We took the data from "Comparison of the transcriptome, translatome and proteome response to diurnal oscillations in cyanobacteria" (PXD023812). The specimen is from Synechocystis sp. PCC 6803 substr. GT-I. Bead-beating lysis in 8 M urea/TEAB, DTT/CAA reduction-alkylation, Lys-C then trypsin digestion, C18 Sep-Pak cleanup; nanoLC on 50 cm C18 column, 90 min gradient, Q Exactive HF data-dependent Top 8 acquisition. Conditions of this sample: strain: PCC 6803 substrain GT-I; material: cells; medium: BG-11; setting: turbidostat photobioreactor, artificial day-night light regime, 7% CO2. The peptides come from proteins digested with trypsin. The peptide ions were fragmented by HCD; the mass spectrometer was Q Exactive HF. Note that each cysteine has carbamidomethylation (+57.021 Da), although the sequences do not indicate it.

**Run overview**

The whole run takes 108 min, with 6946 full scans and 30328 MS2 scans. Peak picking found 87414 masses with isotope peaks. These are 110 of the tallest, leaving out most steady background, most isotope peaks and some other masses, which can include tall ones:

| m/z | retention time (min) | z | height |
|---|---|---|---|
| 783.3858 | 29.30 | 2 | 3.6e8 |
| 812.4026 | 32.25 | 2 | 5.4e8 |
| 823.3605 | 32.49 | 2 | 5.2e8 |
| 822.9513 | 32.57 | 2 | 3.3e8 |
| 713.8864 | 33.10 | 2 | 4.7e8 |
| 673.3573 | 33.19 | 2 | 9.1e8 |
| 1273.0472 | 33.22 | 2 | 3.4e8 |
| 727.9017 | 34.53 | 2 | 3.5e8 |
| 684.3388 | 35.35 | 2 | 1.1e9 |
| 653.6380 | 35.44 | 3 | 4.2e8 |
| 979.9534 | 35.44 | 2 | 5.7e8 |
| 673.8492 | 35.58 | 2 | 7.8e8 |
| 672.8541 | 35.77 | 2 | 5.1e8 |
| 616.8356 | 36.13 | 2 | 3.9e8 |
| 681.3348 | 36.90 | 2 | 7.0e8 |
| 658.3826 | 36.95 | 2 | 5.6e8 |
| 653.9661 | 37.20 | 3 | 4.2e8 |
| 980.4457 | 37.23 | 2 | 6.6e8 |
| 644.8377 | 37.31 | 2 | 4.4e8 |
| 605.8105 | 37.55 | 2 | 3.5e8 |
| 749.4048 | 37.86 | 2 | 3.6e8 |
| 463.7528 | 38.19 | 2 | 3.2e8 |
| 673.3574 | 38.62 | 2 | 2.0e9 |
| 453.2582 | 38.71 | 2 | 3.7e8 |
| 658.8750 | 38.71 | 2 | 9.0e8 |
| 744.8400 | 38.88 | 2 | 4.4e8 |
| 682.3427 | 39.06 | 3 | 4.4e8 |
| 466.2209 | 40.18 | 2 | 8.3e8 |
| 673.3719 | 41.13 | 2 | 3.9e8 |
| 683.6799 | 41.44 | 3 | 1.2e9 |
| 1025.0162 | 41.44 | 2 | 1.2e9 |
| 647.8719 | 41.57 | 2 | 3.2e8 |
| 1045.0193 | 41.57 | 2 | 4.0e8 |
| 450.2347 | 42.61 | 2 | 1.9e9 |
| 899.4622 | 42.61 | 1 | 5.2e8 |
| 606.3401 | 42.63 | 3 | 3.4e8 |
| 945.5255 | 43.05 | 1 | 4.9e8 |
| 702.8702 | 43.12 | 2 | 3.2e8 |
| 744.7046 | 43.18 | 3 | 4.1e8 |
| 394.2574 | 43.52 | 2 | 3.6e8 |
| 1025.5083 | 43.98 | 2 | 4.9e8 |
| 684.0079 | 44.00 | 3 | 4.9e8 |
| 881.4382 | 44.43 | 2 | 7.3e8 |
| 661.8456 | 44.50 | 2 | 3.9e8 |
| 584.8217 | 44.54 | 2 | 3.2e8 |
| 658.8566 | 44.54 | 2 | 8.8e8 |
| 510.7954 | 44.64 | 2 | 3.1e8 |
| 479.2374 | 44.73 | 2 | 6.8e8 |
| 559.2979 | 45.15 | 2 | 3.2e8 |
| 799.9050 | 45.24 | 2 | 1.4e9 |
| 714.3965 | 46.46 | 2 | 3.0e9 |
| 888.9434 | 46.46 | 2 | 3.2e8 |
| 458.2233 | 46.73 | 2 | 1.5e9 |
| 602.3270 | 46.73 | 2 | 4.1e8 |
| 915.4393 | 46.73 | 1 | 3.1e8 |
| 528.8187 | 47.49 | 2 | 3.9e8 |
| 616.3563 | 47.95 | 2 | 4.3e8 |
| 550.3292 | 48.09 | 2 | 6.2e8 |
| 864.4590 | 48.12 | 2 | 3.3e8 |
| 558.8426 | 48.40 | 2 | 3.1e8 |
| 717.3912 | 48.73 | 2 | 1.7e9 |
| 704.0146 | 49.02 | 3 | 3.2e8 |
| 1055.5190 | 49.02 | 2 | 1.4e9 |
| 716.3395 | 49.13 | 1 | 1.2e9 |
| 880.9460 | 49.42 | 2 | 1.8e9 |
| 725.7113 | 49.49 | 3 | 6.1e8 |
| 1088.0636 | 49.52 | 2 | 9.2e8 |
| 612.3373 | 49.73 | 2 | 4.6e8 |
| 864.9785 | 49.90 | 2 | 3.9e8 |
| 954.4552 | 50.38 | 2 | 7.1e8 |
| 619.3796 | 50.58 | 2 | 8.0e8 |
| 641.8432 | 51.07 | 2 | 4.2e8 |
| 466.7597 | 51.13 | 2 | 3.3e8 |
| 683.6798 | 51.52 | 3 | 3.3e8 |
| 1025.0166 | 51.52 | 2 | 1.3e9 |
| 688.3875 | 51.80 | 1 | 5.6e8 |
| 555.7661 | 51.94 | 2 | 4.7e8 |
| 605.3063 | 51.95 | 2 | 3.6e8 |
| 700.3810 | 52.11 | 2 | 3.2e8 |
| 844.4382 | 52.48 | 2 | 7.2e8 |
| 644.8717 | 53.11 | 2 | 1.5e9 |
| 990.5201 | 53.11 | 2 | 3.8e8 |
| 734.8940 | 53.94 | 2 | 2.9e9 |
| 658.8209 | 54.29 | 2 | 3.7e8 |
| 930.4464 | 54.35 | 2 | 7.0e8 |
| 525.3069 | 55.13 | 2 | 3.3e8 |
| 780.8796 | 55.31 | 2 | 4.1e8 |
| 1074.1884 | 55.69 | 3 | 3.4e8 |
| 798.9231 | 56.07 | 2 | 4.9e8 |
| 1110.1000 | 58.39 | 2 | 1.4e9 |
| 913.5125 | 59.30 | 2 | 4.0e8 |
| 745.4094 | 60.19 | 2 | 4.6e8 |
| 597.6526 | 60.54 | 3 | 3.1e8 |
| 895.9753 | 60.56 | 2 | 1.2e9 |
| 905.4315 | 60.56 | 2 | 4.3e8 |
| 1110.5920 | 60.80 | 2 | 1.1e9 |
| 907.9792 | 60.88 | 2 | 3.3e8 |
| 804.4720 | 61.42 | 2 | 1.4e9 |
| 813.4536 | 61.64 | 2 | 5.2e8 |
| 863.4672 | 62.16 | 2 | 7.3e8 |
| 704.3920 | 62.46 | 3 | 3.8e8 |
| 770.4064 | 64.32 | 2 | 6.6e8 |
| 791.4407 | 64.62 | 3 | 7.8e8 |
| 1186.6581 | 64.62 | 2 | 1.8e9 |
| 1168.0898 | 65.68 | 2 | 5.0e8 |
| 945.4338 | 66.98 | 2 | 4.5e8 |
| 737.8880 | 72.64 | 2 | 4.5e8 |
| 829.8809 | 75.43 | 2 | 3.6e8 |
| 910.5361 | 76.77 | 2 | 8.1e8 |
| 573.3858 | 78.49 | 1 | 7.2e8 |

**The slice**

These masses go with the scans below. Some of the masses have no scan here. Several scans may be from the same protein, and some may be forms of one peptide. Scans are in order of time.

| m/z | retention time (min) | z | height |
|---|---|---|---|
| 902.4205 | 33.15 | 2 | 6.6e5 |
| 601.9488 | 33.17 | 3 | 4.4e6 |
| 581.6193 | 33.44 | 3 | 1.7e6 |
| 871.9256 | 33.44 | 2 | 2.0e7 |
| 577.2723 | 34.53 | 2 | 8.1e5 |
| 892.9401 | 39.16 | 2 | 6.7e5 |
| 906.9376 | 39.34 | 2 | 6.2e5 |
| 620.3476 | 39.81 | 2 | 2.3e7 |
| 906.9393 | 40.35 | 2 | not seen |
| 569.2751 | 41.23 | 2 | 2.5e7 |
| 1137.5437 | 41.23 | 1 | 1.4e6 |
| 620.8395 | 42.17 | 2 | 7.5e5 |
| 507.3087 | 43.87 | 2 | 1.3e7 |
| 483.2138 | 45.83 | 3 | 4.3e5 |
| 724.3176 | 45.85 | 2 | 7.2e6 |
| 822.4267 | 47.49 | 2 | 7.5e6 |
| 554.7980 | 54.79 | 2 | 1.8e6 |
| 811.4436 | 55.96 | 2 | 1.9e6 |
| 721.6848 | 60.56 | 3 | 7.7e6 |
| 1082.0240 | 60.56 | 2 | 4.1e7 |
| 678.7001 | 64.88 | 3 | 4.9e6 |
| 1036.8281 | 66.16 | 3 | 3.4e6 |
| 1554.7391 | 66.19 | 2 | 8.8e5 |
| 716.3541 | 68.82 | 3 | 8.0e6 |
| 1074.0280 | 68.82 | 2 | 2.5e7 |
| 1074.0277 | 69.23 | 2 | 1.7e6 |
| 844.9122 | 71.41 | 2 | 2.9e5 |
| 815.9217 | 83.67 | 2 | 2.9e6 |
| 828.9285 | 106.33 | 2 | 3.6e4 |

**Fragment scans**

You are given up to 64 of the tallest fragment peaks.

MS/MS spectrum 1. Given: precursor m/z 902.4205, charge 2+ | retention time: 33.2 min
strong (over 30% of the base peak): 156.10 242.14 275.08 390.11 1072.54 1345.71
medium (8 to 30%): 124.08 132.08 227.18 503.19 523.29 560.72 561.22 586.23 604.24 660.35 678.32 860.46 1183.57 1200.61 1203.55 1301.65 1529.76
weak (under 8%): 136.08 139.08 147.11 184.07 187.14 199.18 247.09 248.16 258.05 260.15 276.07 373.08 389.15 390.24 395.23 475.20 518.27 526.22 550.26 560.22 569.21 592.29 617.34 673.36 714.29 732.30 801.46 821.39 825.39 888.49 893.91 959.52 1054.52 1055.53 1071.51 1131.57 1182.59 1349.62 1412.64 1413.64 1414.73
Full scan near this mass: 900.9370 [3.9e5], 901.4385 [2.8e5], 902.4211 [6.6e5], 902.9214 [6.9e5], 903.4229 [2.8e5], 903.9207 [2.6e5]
Peak identities: y9 (1072.54), b3 (390.11), b2 (275.08), y11 (1301.65), y10-NH3 (1183.57), b4 (503.19), y5 (660.35), y7 (860.46), y13 (1529.76), b5-H2O (586.23), b5 (604.24), y4 (523.29), int. PDSLHQ (678.32), y10 (1200.61), y3 (395.23), y12 (1414.73), precursor-NH3²⁺ (893.91), y2 (248.16), b6-H2O (714.29), y10-H2O (1182.59), int. PDSLH (550.26), a4 (475.20), b6 (732.30), int. CDL (389.15), y10-NH3²⁺ (592.29), a2 (247.09), int. CD (276.07), y1 (147.11), b3-NH3 (373.08), b2-NH3 (258.05)
Sequence: NCDLTQPDSLHQFTK
Confidence in the match: firm

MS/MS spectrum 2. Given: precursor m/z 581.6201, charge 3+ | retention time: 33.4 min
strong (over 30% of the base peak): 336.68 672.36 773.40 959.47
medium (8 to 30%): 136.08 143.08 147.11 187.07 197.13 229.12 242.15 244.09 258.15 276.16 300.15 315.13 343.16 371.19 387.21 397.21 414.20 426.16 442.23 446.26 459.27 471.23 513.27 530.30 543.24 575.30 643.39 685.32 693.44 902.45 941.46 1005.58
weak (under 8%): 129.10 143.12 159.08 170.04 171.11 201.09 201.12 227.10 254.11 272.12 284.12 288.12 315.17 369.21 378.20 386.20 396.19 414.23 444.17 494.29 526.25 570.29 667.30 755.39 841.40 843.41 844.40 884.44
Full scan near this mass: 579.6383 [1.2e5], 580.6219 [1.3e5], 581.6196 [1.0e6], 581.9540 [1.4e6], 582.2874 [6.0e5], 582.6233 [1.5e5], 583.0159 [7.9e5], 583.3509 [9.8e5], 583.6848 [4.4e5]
Peak identities: y6 (672.36), y9 (959.47), y7 (773.40), y6²⁺ (336.68), y9-H2O (941.46), b8 (685.32), int. GE (187.07), y4 (446.26), b2 (143.08), int. VE (229.12), b3 (242.15), int. AGD (244.09), b4 (371.19), y8 (902.45), int. AVE (300.15), b6 (513.27), y7²⁺ (387.21), b5 (442.23), int. AAGD (315.13), int. AGDV (343.16), int. PEGL (397.21), y5 (575.30), y1 (147.11), y2 (276.16), y9-H2O²⁺ (471.23), y2-H2O (258.15), int. PEGLE (526.25), int. PEG (284.12), int. VE-CO (201.12), int. EAA (272.12), int. EA (201.09), y1-H2O (129.10), a5 (414.23), int. GET (288.12), int. EAA-H2O (254.11), int. AV (171.11), y7-H2O²⁺ (378.20), int. PE (227.10), int. AV-CO (143.12), int. GE-CO (159.08), b7 (570.29), b10 (841.40), b8-H2O (667.30), y7-H2O (755.39), y8-H2O (884.44)
Sequence: AAVEAAGDVGETPEGLEK
Confidence in the match: firm

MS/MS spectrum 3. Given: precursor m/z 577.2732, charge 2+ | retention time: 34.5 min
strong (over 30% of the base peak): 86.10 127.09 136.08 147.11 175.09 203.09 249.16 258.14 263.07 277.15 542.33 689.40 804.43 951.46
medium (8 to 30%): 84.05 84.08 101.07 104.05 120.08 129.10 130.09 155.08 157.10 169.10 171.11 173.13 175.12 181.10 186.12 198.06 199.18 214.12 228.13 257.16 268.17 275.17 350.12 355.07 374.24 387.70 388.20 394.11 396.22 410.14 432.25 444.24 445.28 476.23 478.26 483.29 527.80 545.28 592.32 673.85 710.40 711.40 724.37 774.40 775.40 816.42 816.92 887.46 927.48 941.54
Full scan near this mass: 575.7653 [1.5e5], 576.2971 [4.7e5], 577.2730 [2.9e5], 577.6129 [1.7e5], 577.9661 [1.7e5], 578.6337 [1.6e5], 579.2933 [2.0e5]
Peak identities: y5 (542.33), a2 (175.09), y7 (804.43), y6 (689.40), y1 (147.11), b2 (203.09), y8 (951.46), y2-NH3 (258.14), y2-H2O (257.16), y8-CH4SO (887.46), y1-H2O (129.10), y2 (275.17), y8-CH4SO²⁺ (444.24), int. M(+15.99)DF (410.14), imm. Q-NH3 (84.05), imm. F (120.08), y8²⁺ (476.23), y3 (374.24), int. PAVQ (396.22), imm. K-NH3 (84.08), y1-NH3 (130.09), int. PAV (268.17), imm. Q (101.07), imm. M (104.05), y4 (445.28), b3 (350.12), int. MM(+15.99)D (394.11), precursor-CH4SO²⁺ (545.28)
Sequence: AMM(+15.99)DFPAVQK
Confidence in the match: firm

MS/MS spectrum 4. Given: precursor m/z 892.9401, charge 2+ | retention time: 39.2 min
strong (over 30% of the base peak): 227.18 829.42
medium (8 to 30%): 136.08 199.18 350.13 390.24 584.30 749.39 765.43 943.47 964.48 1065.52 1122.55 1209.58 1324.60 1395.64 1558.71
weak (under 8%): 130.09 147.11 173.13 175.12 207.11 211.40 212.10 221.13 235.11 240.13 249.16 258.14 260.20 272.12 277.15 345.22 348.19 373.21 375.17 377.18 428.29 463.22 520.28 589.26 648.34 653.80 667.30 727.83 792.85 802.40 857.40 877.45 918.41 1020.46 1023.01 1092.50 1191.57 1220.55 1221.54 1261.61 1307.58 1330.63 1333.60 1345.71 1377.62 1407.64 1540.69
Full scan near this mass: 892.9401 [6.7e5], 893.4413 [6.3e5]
Peak identities: b2 (227.18), a2 (199.18), imm. Y (136.08), y12 (1324.60), y11 (1209.58), y10 (1122.55), y13 (1395.64), y14 (1558.71), y8 (964.48), b3 (390.24), int. YAD (350.13), y6 (749.39), y9 (1065.52), int. YA (235.11), int. YA-CO (207.11), y1 (147.11), y5 (648.34), y4 (520.28), y7 (877.45), y2 (260.20), int. LY (277.15), int. LYA (348.19), b13-NH3 (1377.62), int. LYAD (463.22), y11-H2O (1191.57), int. LY-CO (249.16), y12-NH3 (1307.58), y1-NH3 (130.09), y12-H2O²⁺ (653.80), y14-H2O (1540.69)
Sequence: ILYADSGTSQTQEMLK
Confidence in the match: firm

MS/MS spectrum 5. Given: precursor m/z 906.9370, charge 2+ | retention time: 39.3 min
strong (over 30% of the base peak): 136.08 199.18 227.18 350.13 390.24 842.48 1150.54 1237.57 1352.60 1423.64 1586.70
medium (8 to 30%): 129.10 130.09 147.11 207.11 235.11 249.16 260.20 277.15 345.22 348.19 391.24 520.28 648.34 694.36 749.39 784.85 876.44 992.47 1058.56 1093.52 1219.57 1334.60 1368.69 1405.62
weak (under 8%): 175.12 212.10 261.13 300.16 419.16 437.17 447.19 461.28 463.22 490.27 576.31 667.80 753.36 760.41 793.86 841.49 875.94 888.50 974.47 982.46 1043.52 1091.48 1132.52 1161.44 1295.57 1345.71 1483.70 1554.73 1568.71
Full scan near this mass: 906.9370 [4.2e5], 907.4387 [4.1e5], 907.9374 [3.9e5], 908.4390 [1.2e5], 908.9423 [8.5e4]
Compared with scan 4, this peptide measures about 27.99 Da heavier. Shared peaks include scan 4's b2, b3, y1, y2, y4, y5 and y6. Moved by the same mass: scan 4's y8 to 992.47, y9 to 1093.52, y10 to 1150.54, y11 to 1237.57, y12 to 1352.60.
Peak identities: a2 (199.18), b2 (227.18), y12 (1352.60), imm. Y (136.08), y13 (1423.64), y11 (1237.57), y14 (1586.70), y10 (1150.54), b3 (390.24), int. YAD (350.13), y8 (992.47), int. YA-CO (207.11), int. YA (235.11), y9 (1093.52), y1 (147.11), y4 (520.28), y6 (749.39), int. LY (277.15), y2 (260.20), y3 (391.24), int. LY-CO (249.16), b13-NH3 (1405.62), y5 (648.34), int. LYA (348.19), y12-H2O (1334.60), y11-H2O (1219.57), y1-H2O (129.10), y14-H2O²⁺ (784.85), y1-NH3 (130.09), y8-H2O (974.47), b5 (576.31), b4 (461.28), int. LYAD (463.22), y12-H2O²⁺ (667.80), int. YADS (437.17), y14²⁺ (793.86), y10-H2O (1132.52)
Sequence: ILYADSGTS(+27.99)QTQEMLK
Confidence in the match: good

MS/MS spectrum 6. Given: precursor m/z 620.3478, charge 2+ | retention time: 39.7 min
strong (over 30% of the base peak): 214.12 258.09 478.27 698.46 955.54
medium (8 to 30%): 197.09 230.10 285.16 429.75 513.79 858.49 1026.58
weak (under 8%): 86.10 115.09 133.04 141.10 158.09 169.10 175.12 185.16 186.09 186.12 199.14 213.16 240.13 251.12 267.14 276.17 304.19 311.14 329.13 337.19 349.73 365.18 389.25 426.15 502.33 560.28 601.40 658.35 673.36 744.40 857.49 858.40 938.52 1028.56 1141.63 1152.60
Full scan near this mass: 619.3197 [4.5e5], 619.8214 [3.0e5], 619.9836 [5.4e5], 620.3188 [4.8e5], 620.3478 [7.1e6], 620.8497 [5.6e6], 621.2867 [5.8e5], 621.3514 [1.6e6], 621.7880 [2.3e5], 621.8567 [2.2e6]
Peak identities: y8 (955.54), y6 (698.46), b2 (214.12), y8²⁺ (478.27), int. PC (258.09), b3 (285.16), y9 (1026.58), y7 (858.49), int. PC-CO (230.10), y9²⁺ (513.79), y7²⁺ (429.75), b2-NH3 (197.09), int. APC (329.13), y4 (502.33), imm. C(cam) (133.04), int. AP (169.10), y1-NH3 (158.09), y1 (175.12), y2 (276.17), int. NA (186.09), a2 (186.12), int. AP-CO (141.10), imm. L/I (86.10), y3 (389.25), int. VL-CO (185.16), y6²⁺ (349.73), y5 (601.40), y8-NH3 (938.52), int. VL (213.16), b4-NH3 (365.18), b3-H2O (267.14)
Sequence: VNAPCPVLLTR
Confidence in the match: firm

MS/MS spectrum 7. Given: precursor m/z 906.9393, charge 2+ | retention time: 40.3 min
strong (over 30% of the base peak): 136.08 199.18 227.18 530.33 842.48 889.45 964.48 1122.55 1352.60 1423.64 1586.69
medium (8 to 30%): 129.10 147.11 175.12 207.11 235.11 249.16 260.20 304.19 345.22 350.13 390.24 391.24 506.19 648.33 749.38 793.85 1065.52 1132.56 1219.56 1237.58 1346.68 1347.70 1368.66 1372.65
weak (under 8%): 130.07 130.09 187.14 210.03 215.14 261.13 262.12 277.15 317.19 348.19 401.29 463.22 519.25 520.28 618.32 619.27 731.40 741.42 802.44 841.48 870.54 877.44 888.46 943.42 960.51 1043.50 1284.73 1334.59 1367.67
Same precursor as scan 5. A modification may sit on another residue here, which would move the fragments between the two sites. Shared peaks include scan 5's y4, y5, y6, y11, y12, y13, y14 and y14²⁺.
Peak identities: b2 (227.18), imm. Y (136.08), a2 (199.18), y12 (1352.60), y13 (1423.64), y8 (964.48), y14 (1586.69), y10 (1122.55), y11 (1237.58), int. YA (235.11), int. YA-CO (207.11), int. YAD (350.13), b3 (390.24), y1 (147.11), y6 (749.38), y2 (260.20), y1-H2O (129.10), y9 (1065.52), y3 (391.24), y5 (648.33), y11-H2O (1219.56), y14²⁺ (793.85), int. LY-CO (249.16), y1-NH3 (130.09), y4 (520.28), y7 (877.44), int. LY (277.15), int. LYAD (463.22), int. LYA (348.19), y12-H2O (1334.59)
Sequence: ILYADS(+27.99)GTSQTQEMLK
Confidence in the match: good

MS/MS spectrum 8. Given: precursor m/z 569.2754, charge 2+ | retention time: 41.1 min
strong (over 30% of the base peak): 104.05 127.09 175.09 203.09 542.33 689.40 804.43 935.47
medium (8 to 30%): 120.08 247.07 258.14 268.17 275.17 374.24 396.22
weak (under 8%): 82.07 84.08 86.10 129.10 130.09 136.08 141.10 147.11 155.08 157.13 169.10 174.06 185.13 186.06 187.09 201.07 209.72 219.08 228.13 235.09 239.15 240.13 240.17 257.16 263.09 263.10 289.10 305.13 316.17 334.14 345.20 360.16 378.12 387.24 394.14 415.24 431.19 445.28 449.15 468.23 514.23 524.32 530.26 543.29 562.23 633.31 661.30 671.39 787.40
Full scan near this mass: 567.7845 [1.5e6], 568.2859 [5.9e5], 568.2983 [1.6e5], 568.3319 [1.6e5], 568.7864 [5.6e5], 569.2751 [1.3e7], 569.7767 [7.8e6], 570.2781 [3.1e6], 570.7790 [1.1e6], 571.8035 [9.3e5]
Compared with scan 3, this peptide measures about 16.00 Da lighter. The peaks in common include scan 3's b2, y1, y2, y3, y4, y5, y6 and y7. Shifted by that mass: that scan's y8 to 935.47.
Peak identities: a2 (175.09), y5 (542.33), b2 (203.09), imm. M (104.05), y8 (935.47), y7 (804.43), y6 (689.40), int. MD (247.07), y2 (275.17), y2-NH3 (258.14), y3 (374.24), imm. F (120.08), int. PAV (268.17), int. PAVQ (396.22), y2-H2O (257.16), y1 (147.11), int. MM-CO (235.09), int. PA (169.10), int. MDF (394.14), int. DFPA (431.19), int. MMD (378.12), int. MD-CO (219.08), y6²⁺ (345.20), y1-H2O (129.10), y4 (445.28), int. VQ (228.13), b4 (449.15), y1-NH3 (130.09), int. MM (263.09), imm. K-NH3 (84.08), int. FPAV (415.24), int. FPA (316.17), int. DFP (360.16), int. PA-CO (141.10), y7-NH3 (787.40), int. DF (263.10)
Sequence: AMMDFPAVQK
Confidence in the match: firm

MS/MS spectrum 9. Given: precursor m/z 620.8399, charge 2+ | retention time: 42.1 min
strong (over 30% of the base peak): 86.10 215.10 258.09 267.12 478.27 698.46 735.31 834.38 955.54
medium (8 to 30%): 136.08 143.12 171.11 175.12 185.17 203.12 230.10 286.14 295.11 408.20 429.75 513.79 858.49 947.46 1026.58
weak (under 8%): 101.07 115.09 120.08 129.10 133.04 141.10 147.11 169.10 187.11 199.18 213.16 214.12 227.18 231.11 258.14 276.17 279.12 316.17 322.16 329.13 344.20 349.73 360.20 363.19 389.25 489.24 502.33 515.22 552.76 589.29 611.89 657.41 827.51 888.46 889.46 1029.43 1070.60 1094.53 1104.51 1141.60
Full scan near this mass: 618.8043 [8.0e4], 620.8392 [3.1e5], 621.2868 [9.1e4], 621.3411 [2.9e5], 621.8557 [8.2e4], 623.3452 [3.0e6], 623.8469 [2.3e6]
Relative to scan 6, this peptide measures about 0.98 Da heavier. The peaks in common include scan 6's y6, y6²⁺, y7, y7²⁺, y8, y8²⁺, y9 and y9²⁺. Moved by the same mass: that scan's b2 to 215.10, b3 to 286.14.
Peak identities: y6 (698.46), y8 (955.54), y8²⁺ (478.27), int. PC (258.09), b2 (215.10), imm. L/I (86.10), int. PC-CO (230.10), y7 (858.49), y7²⁺ (429.75), b3 (286.14), int. VL-CO (185.17), y1 (175.12), y9²⁺ (513.79), y9 (1026.58), y4 (502.33), int. AP (169.10), y6²⁺ (349.73), a2 (187.11), int. APC (329.13), y10 (1141.60), int. AP-CO (141.10), int. LL-CO (199.18), imm. C(cam) (133.04), y3 (389.25), int. VL (213.16), a3 (258.14), int. LL (227.18), y2 (276.17)
Sequence: VN(+0.98)APCPVLLTR
Confidence in the match: firm

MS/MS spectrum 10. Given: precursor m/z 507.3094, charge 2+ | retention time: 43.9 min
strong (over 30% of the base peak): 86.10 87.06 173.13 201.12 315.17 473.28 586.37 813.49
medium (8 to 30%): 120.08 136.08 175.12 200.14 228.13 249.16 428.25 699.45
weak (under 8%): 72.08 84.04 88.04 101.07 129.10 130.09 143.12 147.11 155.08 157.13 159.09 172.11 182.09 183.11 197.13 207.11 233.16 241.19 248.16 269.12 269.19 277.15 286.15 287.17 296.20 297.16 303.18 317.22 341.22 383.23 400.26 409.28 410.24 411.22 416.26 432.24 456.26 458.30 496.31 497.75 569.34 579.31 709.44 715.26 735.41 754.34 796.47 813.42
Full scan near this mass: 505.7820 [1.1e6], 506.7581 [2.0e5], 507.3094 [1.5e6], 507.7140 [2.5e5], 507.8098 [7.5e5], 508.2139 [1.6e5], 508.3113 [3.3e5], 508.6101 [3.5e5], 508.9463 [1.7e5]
Peak identities: a2 (173.13), y4 (473.28), y5 (586.37), imm. L/I (86.10), b3 (315.17), y7 (813.49), imm. N (87.06), b2 (201.12), int. LN-CO (200.14), y6 (699.45), int. LN (228.13), b4 (428.25), y1 (175.12), a4 (400.26), int. LNL (341.22), y3 (416.26), y7-NH3 (796.47), y2 (303.18), y2-NH3 (286.15), imm. Q (101.07), y4-NH3 (456.26), b2-H2O (183.11), b3-H2O (297.16), a3 (287.17), b4-H2O (410.24), y5-NH3 (569.34), imm. Q-NH3 (84.04), b4-NH3 (411.22)
Sequence: SLNLIGLQR
Confidence in the match: firm

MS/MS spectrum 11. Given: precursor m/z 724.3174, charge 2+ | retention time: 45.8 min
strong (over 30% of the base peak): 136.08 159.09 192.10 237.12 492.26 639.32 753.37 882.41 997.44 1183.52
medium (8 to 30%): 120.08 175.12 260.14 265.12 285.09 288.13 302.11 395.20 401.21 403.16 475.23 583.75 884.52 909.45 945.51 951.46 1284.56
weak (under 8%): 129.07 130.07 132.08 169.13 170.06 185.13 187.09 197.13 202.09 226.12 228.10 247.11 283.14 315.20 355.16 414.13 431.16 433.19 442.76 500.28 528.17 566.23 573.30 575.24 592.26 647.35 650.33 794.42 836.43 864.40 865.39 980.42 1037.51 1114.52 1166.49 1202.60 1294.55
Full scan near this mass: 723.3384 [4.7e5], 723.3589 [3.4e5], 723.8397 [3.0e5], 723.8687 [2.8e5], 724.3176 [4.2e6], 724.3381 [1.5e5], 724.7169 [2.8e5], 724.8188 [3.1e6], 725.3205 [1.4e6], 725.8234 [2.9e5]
Peak identities: y4 (492.26), y8 (997.44), imm. W (159.09), y9 (1183.52), imm. Y (136.08), a2 (237.12), y7 (882.41), y6 (753.37), y5 (639.32), b2 (265.12), imm. F (120.08), y1 (175.12), y4-NH3 (475.23), int. TW-CO (260.14), int. TW (288.13), y10 (1284.56), y9-NH3²⁺ (583.75), y3 (395.20), int. WD (302.11), int. TWD (403.16), b3-H2O (433.19), y7-H2O (864.40), b2-H2O (247.11), int. WDE (431.16), b4 (566.23), y8-NH3 (980.42), y9-NH3 (1166.49), y9²⁺ (592.26)
Sequence: YTWDENFPGYR
Confidence in the match: firm
Looks chimeric with: ASSYQDFFVPER (2+), giving y3 (401.21), y4 (500.28), y5 (647.35), y6 (794.42), y7 (909.45), y8 (1037.51)

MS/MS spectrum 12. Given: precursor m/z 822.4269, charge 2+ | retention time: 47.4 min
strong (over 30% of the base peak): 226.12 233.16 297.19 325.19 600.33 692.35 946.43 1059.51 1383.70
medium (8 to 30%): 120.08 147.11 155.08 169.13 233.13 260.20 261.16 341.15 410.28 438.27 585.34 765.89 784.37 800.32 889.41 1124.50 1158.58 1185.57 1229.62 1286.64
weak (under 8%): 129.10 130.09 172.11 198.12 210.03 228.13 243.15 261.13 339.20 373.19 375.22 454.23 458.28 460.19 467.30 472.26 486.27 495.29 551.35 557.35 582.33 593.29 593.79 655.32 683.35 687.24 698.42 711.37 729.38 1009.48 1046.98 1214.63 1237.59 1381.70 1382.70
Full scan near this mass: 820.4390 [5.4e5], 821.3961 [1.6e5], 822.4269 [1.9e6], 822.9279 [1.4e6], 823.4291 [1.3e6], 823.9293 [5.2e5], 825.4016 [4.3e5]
Peak identities: y8 (946.43), y13²⁺ (692.35), y9 (1059.51), int. PGAV (325.19), int. PQ (226.12), y5 (600.33), y13 (1383.70), a2 (233.16), int. PGAVI (438.27), y10 (1158.58), int. PG (155.08), y2 (260.20), y12 (1286.64), imm. F (120.08), y7 (889.41), b2 (261.16), b6 (585.34), int. PQD (341.15), y1 (147.11), y11 (1229.62), y14²⁺ (765.89), y6 (729.38), y3 (375.22), y1-H2O (129.10), a6 (557.35), b5 (486.27), int. PGAVIG (495.29), y1-NH3 (130.09), y6-H2O (711.37), int. FPGA (373.19), int. PQ-CO (198.12), int. PQDL (454.23), int. GAV (228.13), y5-H2O (582.33), a5 (458.28), y13-H2O²⁺ (683.35), int. IGCE (460.19), b7 (698.42)
Sequence: IFPGAVIGCEPQDLK
Confidence in the match: firm

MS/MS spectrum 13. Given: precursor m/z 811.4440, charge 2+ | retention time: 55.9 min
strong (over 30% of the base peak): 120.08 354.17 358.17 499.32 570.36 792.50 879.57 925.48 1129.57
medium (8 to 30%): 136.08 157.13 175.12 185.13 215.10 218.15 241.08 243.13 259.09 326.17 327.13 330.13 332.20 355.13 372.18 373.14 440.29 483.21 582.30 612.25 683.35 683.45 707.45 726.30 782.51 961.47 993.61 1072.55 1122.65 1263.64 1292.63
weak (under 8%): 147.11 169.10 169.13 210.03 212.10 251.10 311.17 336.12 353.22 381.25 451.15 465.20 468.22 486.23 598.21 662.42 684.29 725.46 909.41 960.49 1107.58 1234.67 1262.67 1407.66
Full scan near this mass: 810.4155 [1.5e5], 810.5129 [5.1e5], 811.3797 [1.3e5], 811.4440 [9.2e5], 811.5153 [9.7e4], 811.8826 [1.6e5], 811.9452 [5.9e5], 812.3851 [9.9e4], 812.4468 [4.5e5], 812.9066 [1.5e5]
Peak identities: y9 (879.57), y5 (499.32), y6 (570.36), b3-NH3 (354.17), y10 (993.61), y7 (683.45), b4-NH3 (483.21), y2 (218.15), int. EEN (373.14), int. EIE (372.18), b2-NH3 (241.08), int. EEN-H2O (355.13), y9²⁺ (440.29), y11 (1122.65), b5-NH3 (612.25), b6-NH3 (726.30), y8 (782.51), y12-NH3 (1234.67), int. PVLA (381.25), int. LAPA (353.22), y1 (147.11), int. NPV (311.17)
Sequence: QEIEENPVLAPAIAK
Confidence in the match: firm

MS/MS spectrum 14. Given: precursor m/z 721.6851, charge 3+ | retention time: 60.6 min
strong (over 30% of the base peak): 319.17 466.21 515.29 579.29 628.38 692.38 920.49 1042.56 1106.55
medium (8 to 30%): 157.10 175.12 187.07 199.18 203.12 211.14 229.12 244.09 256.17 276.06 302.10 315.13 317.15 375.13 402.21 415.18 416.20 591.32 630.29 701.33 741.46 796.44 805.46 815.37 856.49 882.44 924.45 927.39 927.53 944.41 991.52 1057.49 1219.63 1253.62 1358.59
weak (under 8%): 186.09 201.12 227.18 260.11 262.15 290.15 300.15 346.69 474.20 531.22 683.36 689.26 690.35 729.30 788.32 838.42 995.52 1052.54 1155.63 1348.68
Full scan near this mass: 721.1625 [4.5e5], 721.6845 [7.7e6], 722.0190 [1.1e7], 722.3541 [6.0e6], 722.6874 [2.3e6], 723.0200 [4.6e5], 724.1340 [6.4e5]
Peak identities: y5 (579.29), y6 (692.38), y10 (1106.55), y5-CH4SO (515.29), y4 (466.21), y3 (319.17), y6-CH4SO (628.38), y10-CH4SO (1042.56), y8 (920.49), b9 (944.41), y7 (805.46), int. VCD (375.13), b7 (701.33), b13 (1358.59), y8-CH4SO (856.49), b2 (157.10), int. DAD (302.10), y7-CH4SO (741.46), y4-CH4SO (402.21), b6 (630.29), int. NE (244.09), y9 (991.52), b10 (1057.49), b9-NH3 (927.39), y9-CH4SO (927.53), int. ID (229.12), b3 (256.17), int. CD (276.06), int. LI-CO (199.18), y11 (1219.63), b8 (815.37), y1 (175.12), b4 (416.20), int. ANE (315.13), int. IDAD (415.18), int. DA (187.07), int. AN (186.09), int. ID-CO (201.12), y5²⁺ (290.15), y2 (262.15), int. IDA (300.15), b5 (531.22), int. LI (227.18), y11-CH4SO (1155.63), y12 (1348.68), y6²⁺ (346.69), int. VVCD (474.20), int. VC (260.11)
Sequence: GVVCDVANEIDADLIIM(+15.99)GSR
Confidence in the match: firm

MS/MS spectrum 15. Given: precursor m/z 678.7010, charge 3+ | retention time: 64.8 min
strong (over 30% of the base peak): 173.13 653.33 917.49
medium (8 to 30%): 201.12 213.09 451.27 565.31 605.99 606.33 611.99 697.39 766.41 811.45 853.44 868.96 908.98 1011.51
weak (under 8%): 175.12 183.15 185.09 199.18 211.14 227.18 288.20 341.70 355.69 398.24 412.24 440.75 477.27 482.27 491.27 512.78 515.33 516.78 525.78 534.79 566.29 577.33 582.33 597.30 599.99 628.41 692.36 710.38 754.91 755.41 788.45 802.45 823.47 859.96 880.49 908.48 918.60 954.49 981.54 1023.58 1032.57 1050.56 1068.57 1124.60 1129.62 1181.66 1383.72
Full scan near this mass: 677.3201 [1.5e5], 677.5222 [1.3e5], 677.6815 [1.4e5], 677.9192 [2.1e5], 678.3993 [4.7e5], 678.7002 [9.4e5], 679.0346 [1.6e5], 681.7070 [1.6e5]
Peak identities: y16²⁺ (917.49), a2 (173.13), y5 (653.33), y15²⁺ (868.96), y14²⁺ (811.45), y16³⁺ (611.99), b2 (201.12), y3 (451.27), y9 (1011.51), y7 (853.44), y6 (766.41), int. PD (213.09), y12²⁺ (697.39), y16-NH3²⁺ (908.98), y1 (175.12), int. LP (211.14), y4 (566.29), y16-H2O²⁺ (908.48), int. PDLDRL (710.38), int. LP-CO (183.15), int. LL-CO (199.18), y13²⁺ isotope (755.41), int. PD-CO (185.09), y13²⁺ (754.91), y15-H2O²⁺ (859.96), y14-H2O²⁺ (802.45), y8 (954.49), int. PDLDR (597.30), y10 (1124.60), b11-H2O²⁺ (582.33), y2 (288.20), b9 (1023.58), int. LL (227.18), b11 (1181.66)
Sequence: SLPDLDRLLGTSLSDYIR
Confidence in the match: firm

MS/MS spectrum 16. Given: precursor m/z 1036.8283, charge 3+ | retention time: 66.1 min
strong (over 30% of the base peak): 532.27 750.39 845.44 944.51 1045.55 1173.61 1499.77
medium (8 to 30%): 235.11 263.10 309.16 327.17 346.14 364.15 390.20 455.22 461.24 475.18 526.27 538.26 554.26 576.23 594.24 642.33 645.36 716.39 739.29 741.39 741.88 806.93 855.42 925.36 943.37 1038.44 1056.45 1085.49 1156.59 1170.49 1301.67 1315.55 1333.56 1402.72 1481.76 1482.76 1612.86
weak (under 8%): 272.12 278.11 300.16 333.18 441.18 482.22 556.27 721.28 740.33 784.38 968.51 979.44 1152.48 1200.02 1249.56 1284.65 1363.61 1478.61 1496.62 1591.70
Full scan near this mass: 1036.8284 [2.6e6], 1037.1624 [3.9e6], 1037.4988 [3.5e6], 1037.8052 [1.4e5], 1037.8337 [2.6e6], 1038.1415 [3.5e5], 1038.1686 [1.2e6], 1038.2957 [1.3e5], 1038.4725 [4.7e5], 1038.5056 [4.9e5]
Peak identities: y15 (1499.77), y15²⁺ (750.39), y9 (845.44), y11 (1045.55), y6 (532.27), y10 (944.51), y12 (1173.61), y8 (716.39), y5 (461.24), y4 (390.20), y7 (645.36), y16²⁺ (806.93), y15-H2O isotope (1482.76), y15-H2O (1481.76), int. PTQQ (455.22), y15-NH3²⁺ (741.88), y15-H2O²⁺ (741.39), b5-H2O (576.23), int. PTQ (327.17), a2 (235.11), b8 (943.37), b12 (1333.56), b6-H2O (739.29), int. PTQ-H2O (309.16), b8-H2O (925.36), b9 (1056.45), y13 (1301.67), b2 (263.10), y14 (1402.72), b9-H2O (1038.44), b3-H2O (346.14), b11 (1170.49), b12-H2O (1315.55), y12-NH3 (1156.59), y16 (1612.86), y13-H2O²⁺ (642.33), b4-H2O (475.18), b3 (364.15), b5 (594.24), b13 (1496.62), int. PTQQT (556.27), int. GGYY (441.18), y13-NH3 (1284.65), b13-H2O (1478.61), int. GGY (278.11), b14-H2O (1591.70), b11-H2O (1152.48), y3 (333.18), int. GEL (300.16)
Sequence: DFTETYGELGGYYLPTQQTVEAIAAGGEK
Confidence in the match: firm

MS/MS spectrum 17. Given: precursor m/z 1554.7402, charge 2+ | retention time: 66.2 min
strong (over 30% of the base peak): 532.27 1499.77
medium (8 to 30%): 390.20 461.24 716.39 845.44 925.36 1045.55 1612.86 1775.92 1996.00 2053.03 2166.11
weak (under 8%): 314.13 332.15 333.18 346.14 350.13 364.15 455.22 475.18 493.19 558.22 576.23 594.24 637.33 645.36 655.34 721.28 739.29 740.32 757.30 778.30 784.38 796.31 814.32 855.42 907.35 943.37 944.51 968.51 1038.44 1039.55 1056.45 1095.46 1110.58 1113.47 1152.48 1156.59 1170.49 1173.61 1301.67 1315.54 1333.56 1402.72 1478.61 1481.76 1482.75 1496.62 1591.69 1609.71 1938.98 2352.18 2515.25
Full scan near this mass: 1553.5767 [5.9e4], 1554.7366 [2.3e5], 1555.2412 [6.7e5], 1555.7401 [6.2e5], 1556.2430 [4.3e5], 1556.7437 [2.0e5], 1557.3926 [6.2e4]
Same neutral mass as scan 16, at another charge and at about the same time. Recurring here: scan 16's y9, y10, y11, y12, y13, y14, y15 and y16.
Peak identities: y15 (1499.77), y6 (532.27), y16 (1612.86), y20 (2053.03), y17 (1775.92), y4 (390.20), y9 (845.44), y5 (461.24), y8 (716.39), y21 (2166.11), y19 (1996.00), y11 (1045.55), b8-H2O (925.36), b8 (943.37), y7 (645.36), y18 (1938.98), b6-H2O (739.29), y23 (2352.18), b12 (1333.56), b5-H2O (576.23), b9-H2O (1038.44), y12 (1173.61), b9 (1056.45), y10 (944.51), y15-NH3 (1482.75), b12-H2O (1315.54), b11 (1170.49), b13-H2O (1478.61), b5 (594.24), y15-H2O (1481.76), b7-H2O (796.31), b13 (1496.62), b14-H2O (1591.69), y13 (1301.67), int. PTQQ (455.22), b14 (1609.71), b4-H2O (475.18), b11-H2O (1152.48), b7 (814.32), b10-H2O (1095.46), b10 (1113.47), y3 (333.18), b3 (364.15), int. TET (332.15), b6 (757.30), y14 (1402.72), int. PTQQTV (655.34), b3-H2O (346.14), int. TET-H2O (314.13), y12-NH3 (1156.59), b4 (493.19), y24 (2515.25), int. YGE (350.13)
Sequence: DFTETYGELGGYYLPTQQTVEAIAAGGEK
Confidence in the match: firm

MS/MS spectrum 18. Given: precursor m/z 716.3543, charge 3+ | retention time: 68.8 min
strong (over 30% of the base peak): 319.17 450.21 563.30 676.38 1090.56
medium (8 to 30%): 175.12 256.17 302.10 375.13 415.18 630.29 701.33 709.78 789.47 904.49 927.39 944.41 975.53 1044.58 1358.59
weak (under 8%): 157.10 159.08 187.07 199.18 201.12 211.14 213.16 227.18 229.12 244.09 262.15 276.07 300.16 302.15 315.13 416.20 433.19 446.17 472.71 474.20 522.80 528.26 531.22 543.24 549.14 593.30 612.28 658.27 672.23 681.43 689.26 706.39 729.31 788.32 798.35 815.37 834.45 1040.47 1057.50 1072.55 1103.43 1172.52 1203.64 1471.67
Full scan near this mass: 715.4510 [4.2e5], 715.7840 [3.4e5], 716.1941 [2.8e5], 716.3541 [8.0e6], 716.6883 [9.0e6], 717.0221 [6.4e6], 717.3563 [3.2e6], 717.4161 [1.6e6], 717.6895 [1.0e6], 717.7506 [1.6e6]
Against scan 14, the neutral mass is about 15.99 Da lighter. Shared peaks include scan 14's b7, b8, b9, b10, b13, y1, y2 and y3. Shifted by that mass: scan 14's y4 to 450.21, y5 to 563.30, y6 to 676.38, y7 to 789.47, y8 to 904.49.
Peak identities: y5 (563.30), y6 (676.38), y4 (450.21), y10 (1090.56), y3 (319.17), y8 (904.49), b9 (944.41), y7 (789.47), b13 (1358.59), y9 (975.53), b6 (630.29), int. VCD (375.13), b9-NH3 (927.39), b7 (701.33), int. DAD (302.10), y1 (175.12), b3 (256.17), int. IDAD (415.18), b5 (531.22), y11 (1203.64), b2 (157.10), b10 (1057.50), int. LI-CO (199.18), y2 (262.15), b8 (815.37), int. ID (229.12), int. NE (244.09), int. ANE (315.13), int. CD (276.07), int. DA (187.07), y3-NH3 (302.15), int. VVCD (474.20), y4-NH3 (433.19), int. LI (227.18), b14 (1471.67), b4 (416.20), b10-NH3 (1040.47), b11 (1172.52), int. DA-CO (159.08), b8-NH3 (798.35), int. IDA (300.16), int. ID-CO (201.12), b6-H2O (612.28), int. CDVA (446.17), y10-H2O (1072.55)
Sequence: GVVCDVANEIDADLIIMGSR
Confidence in the match: firm

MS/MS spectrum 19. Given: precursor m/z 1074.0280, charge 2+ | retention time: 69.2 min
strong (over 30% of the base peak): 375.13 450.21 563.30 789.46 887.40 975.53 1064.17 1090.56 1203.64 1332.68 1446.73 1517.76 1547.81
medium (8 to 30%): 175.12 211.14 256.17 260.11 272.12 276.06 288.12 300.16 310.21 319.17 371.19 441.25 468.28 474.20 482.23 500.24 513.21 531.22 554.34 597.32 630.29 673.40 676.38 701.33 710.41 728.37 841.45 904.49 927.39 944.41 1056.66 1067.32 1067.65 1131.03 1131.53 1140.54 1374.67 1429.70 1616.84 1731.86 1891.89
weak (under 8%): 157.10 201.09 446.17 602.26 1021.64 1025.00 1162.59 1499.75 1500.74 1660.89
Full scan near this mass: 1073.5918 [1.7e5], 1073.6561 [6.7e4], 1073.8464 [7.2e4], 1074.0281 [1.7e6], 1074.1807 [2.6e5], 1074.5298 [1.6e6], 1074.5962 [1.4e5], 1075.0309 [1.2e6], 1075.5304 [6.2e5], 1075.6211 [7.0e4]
The same neutral mass as scan 18, at another charge and at about the same time. Shared peaks include that scan's y4, y5, y6, y7, y8, y9, y10 and y11.
Peak identities: y14 (1517.76), y10 (1090.56), y13 (1446.73), y11 (1203.64), y5 (563.30), y4 (450.21), int. VCD (375.13), y12 (1332.68), y9 (975.53), y7 (789.46), y3 (319.17), b5 (531.22), y15 (1616.84), y16 (1731.86), b3 (256.17), y6 (676.38), int. CD (276.06), y8 (904.49), b6 (630.29), b9 (944.41), y17 (1891.89), int. IDA (300.16), b9-NH3 (927.39), b5-H2O (513.21), b7 (701.33), int. VC (260.11), y1 (175.12), int. VVCD (474.20), y13-NH3 (1429.70), y14-NH3 (1500.74), int. CDVA (446.17), y14-H2O (1499.75), b2 (157.10)
Sequence: GVVCDVANEIDADLIIMGSR
Confidence in the match: firm

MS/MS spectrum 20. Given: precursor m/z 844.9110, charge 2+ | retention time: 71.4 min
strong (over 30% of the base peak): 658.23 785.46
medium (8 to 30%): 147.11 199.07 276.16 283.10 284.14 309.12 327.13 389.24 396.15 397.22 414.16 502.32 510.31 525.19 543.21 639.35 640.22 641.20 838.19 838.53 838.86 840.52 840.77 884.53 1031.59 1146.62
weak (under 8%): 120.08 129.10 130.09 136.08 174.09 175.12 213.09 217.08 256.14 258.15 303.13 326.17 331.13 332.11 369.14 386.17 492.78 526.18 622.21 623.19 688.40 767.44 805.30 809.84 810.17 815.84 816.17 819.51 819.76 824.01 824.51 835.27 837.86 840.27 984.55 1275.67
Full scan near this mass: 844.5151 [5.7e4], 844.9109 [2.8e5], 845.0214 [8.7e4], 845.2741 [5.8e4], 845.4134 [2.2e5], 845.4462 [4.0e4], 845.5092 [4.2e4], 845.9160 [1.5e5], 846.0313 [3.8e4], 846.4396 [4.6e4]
Peak identities: y6 (785.46), b6 (658.23), y9 (1146.62), int. PWL (397.22), b4-H2O (396.15), b4 (414.16), y7 (884.53), y3 (389.24), b5-H2O (525.19), b6-H2O (640.22), int. PW (284.14), y4 (502.32), int. SE-H2O (199.07), b3 (327.13), b6-NH3 (641.20), y8 (1031.59), b5 (543.21), int. PWLLE (639.35), y2 (276.16), b3-H2O (309.12), int. PWLL (510.31), y1 (147.11), y2-H2O (258.15), int. SED (332.11), a4 (386.17), y10 (1275.67), b7 (805.30), b2 (213.09), int. PW-CO (256.14), imm. F (120.08), b5-NH3 (526.18), y5 (688.40), int. SE (217.08), y1-H2O (129.10), y1-NH3 (130.09), y6-H2O (767.44)
Sequence: (-17.03)-QTNSEDFVPWLLEK
Confidence in the match: firm

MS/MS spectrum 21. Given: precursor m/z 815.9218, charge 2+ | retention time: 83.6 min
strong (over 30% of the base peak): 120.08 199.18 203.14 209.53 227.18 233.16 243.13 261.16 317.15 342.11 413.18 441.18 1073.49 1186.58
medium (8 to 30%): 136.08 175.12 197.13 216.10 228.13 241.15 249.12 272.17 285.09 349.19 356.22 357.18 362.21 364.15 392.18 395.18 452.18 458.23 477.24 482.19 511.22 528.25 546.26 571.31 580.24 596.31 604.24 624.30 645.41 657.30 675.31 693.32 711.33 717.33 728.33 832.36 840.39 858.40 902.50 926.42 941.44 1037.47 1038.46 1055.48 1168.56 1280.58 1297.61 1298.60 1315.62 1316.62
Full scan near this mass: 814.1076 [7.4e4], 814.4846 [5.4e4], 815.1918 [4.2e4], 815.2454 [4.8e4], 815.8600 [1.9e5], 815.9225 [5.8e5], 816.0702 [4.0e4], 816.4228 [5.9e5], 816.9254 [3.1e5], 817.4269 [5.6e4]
Peak identities: y2 (203.14), a2 (233.16), b2 (261.16), b9 (1073.49), imm. F (120.08), int. LE (243.13), b10 (1186.58), int. LL-CO (199.18), int. LL (227.18), b9-H2O (1055.48), b11 isotope (1316.62), b11-NH3 (1298.60), b11 (1315.62), b5 (624.30), b6-H2O (693.32), b11-H2O (1297.61), b10-H2O (1168.56), int. FTD (364.15), int. NL (228.13), b7-H2O (840.39), b6 (711.33), b7 (858.40), b4 (477.24), int. FT (249.12), y8-H2O (902.50), b8-H2O (941.44), int. NLE (357.18), int. TNLE (458.23), int. FTDF (511.22), int. LEL (356.22), int. TN (216.10), b3 (362.21), a5 (596.31)
Sequence: IFTDFSFTNLELLA
Confidence in the match: firm

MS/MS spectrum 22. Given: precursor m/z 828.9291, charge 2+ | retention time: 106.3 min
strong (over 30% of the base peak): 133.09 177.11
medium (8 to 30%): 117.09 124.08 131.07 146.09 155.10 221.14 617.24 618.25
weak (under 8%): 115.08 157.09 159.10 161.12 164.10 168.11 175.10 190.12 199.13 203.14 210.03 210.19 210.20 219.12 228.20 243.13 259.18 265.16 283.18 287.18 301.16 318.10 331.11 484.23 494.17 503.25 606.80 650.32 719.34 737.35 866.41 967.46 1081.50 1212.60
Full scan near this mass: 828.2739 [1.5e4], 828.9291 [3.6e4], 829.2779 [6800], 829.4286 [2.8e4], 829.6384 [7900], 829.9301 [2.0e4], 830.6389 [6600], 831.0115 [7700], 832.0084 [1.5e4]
Peak identities: a2 (259.18), b2 (287.18), b6-H2O (719.34), b4 (503.25), b5 (650.32), b8-H2O (967.46), y2 (203.14), b7-H2O (866.41), b9-H2O (1081.50), b10 (1212.60), b6 (737.35)
Sequence: (+26.02)-IFTDFSFTNLELLA
Confidence in the match: tentative

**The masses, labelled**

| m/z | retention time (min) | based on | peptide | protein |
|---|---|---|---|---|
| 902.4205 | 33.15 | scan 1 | NCDLTQPDSLHQFTK | Slr0583 protein (Q55412) |
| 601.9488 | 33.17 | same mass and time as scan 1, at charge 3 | NCDLTQPDSLHQFTK | Slr0583 protein (Q55412) |
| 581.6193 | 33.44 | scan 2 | AAVEAAGDVGETPEGLEK | amiC |
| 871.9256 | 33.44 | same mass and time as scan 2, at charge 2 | AAVEAAGDVGETPEGLEK | amiC |
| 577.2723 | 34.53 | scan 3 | AMM(+15.99)DFPAVQK | Slr0244 protein (P72700) |
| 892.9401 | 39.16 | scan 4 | ILYADSGTSQTQEMLK | Slr0244 protein (P72700) |
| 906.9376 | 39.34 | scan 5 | ILYADSGTS(+27.99)QTQEMLK | Slr0244 protein (P72700) |
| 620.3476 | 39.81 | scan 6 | VNAPCPVLLTR | Slr0244 protein (P72700) |
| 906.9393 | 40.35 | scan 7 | ILYADS(+27.99)GTSQTQEMLK | Slr0244 protein (P72700) |
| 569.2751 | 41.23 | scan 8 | AMMDFPAVQK | Slr0244 protein (P72700) |
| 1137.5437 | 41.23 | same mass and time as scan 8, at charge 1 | AMMDFPAVQK | Slr0244 protein (P72700) |
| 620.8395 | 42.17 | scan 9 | VN(+0.98)APCPVLLTR | Slr0244 protein (P72700) |
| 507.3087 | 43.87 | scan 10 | SLNLIGLQR | lpxA |
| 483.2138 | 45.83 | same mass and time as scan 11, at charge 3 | YTWDENFPGYR | Slr1900 protein (P73328) |
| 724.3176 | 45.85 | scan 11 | YTWDENFPGYR | Slr1900 protein (P73328) |
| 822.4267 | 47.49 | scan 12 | IFPGAVIGCEPQDLK | lpxA |
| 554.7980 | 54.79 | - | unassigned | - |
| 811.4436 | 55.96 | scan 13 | QEIEENPVLAPAIAK | Slr0244 protein (P72700) |
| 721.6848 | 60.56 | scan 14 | GVVCDVANEIDADLIIM(+15.99)GSR | Slr0244 protein (P72700) |
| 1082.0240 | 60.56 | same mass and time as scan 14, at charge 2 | GVVCDVANEIDADLIIM(+15.99)GSR | Slr0244 protein (P72700) |
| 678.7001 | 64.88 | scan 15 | SLPDLDRLLGTSLSDYIR | Slr0244 protein (P72700) |
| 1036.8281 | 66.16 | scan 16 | DFTETYGELGGYYLPTQQTVEAIAAGGEK | Slr1900 protein (P73328) |
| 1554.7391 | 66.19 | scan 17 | DFTETYGELGGYYLPTQQTVEAIAAGGEK | Slr1900 protein (P73328) |
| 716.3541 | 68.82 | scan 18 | GVVCDVANEIDADLIIMGSR | Slr0244 protein (P72700) |
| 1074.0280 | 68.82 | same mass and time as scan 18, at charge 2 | GVVCDVANEIDADLIIMGSR | Slr0244 protein (P72700) |
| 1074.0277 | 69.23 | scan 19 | GVVCDVANEIDADLIIMGSR | Slr0244 protein (P72700) |
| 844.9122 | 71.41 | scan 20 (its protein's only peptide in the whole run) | (-17.03)-QTNSEDFVPWLLEK | Slr0842 protein (Q55427) (rests on one peptide) |
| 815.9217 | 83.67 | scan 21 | IFTDFSFTNLELLA | Slr1900 protein (P73328) |
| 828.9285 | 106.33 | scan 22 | (+26.02)-IFTDFSFTNLELLA (only a guess) | Slr1900 protein (P73328), if the peptide is right |

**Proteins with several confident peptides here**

- Scans 3, 4, 5, 6, 7, 8, 9, 13, 14, 15, 18 and 19: 6 peptides of Slr0244 protein (slr0244, P72700). These scans cover residues 5-30, 84-103, 191-205 and 252-280 of its 284 residues.
- Scans 10 and 12: 2 peptides of Acyl-[acyl-carrier-protein]--UDP-N-acetylglucosamine O-acyltransferase (lpxA, Q55746). These scans cover residues 70-84 and 203-211 of its 276 residues.
- Scans 11, 16, 17 and 21: 3 peptides of Slr1900 protein (slr1900, P73328). These scans cover residues 53-63 and 205-247 of its 247 residues. Scan 22 may belong here too.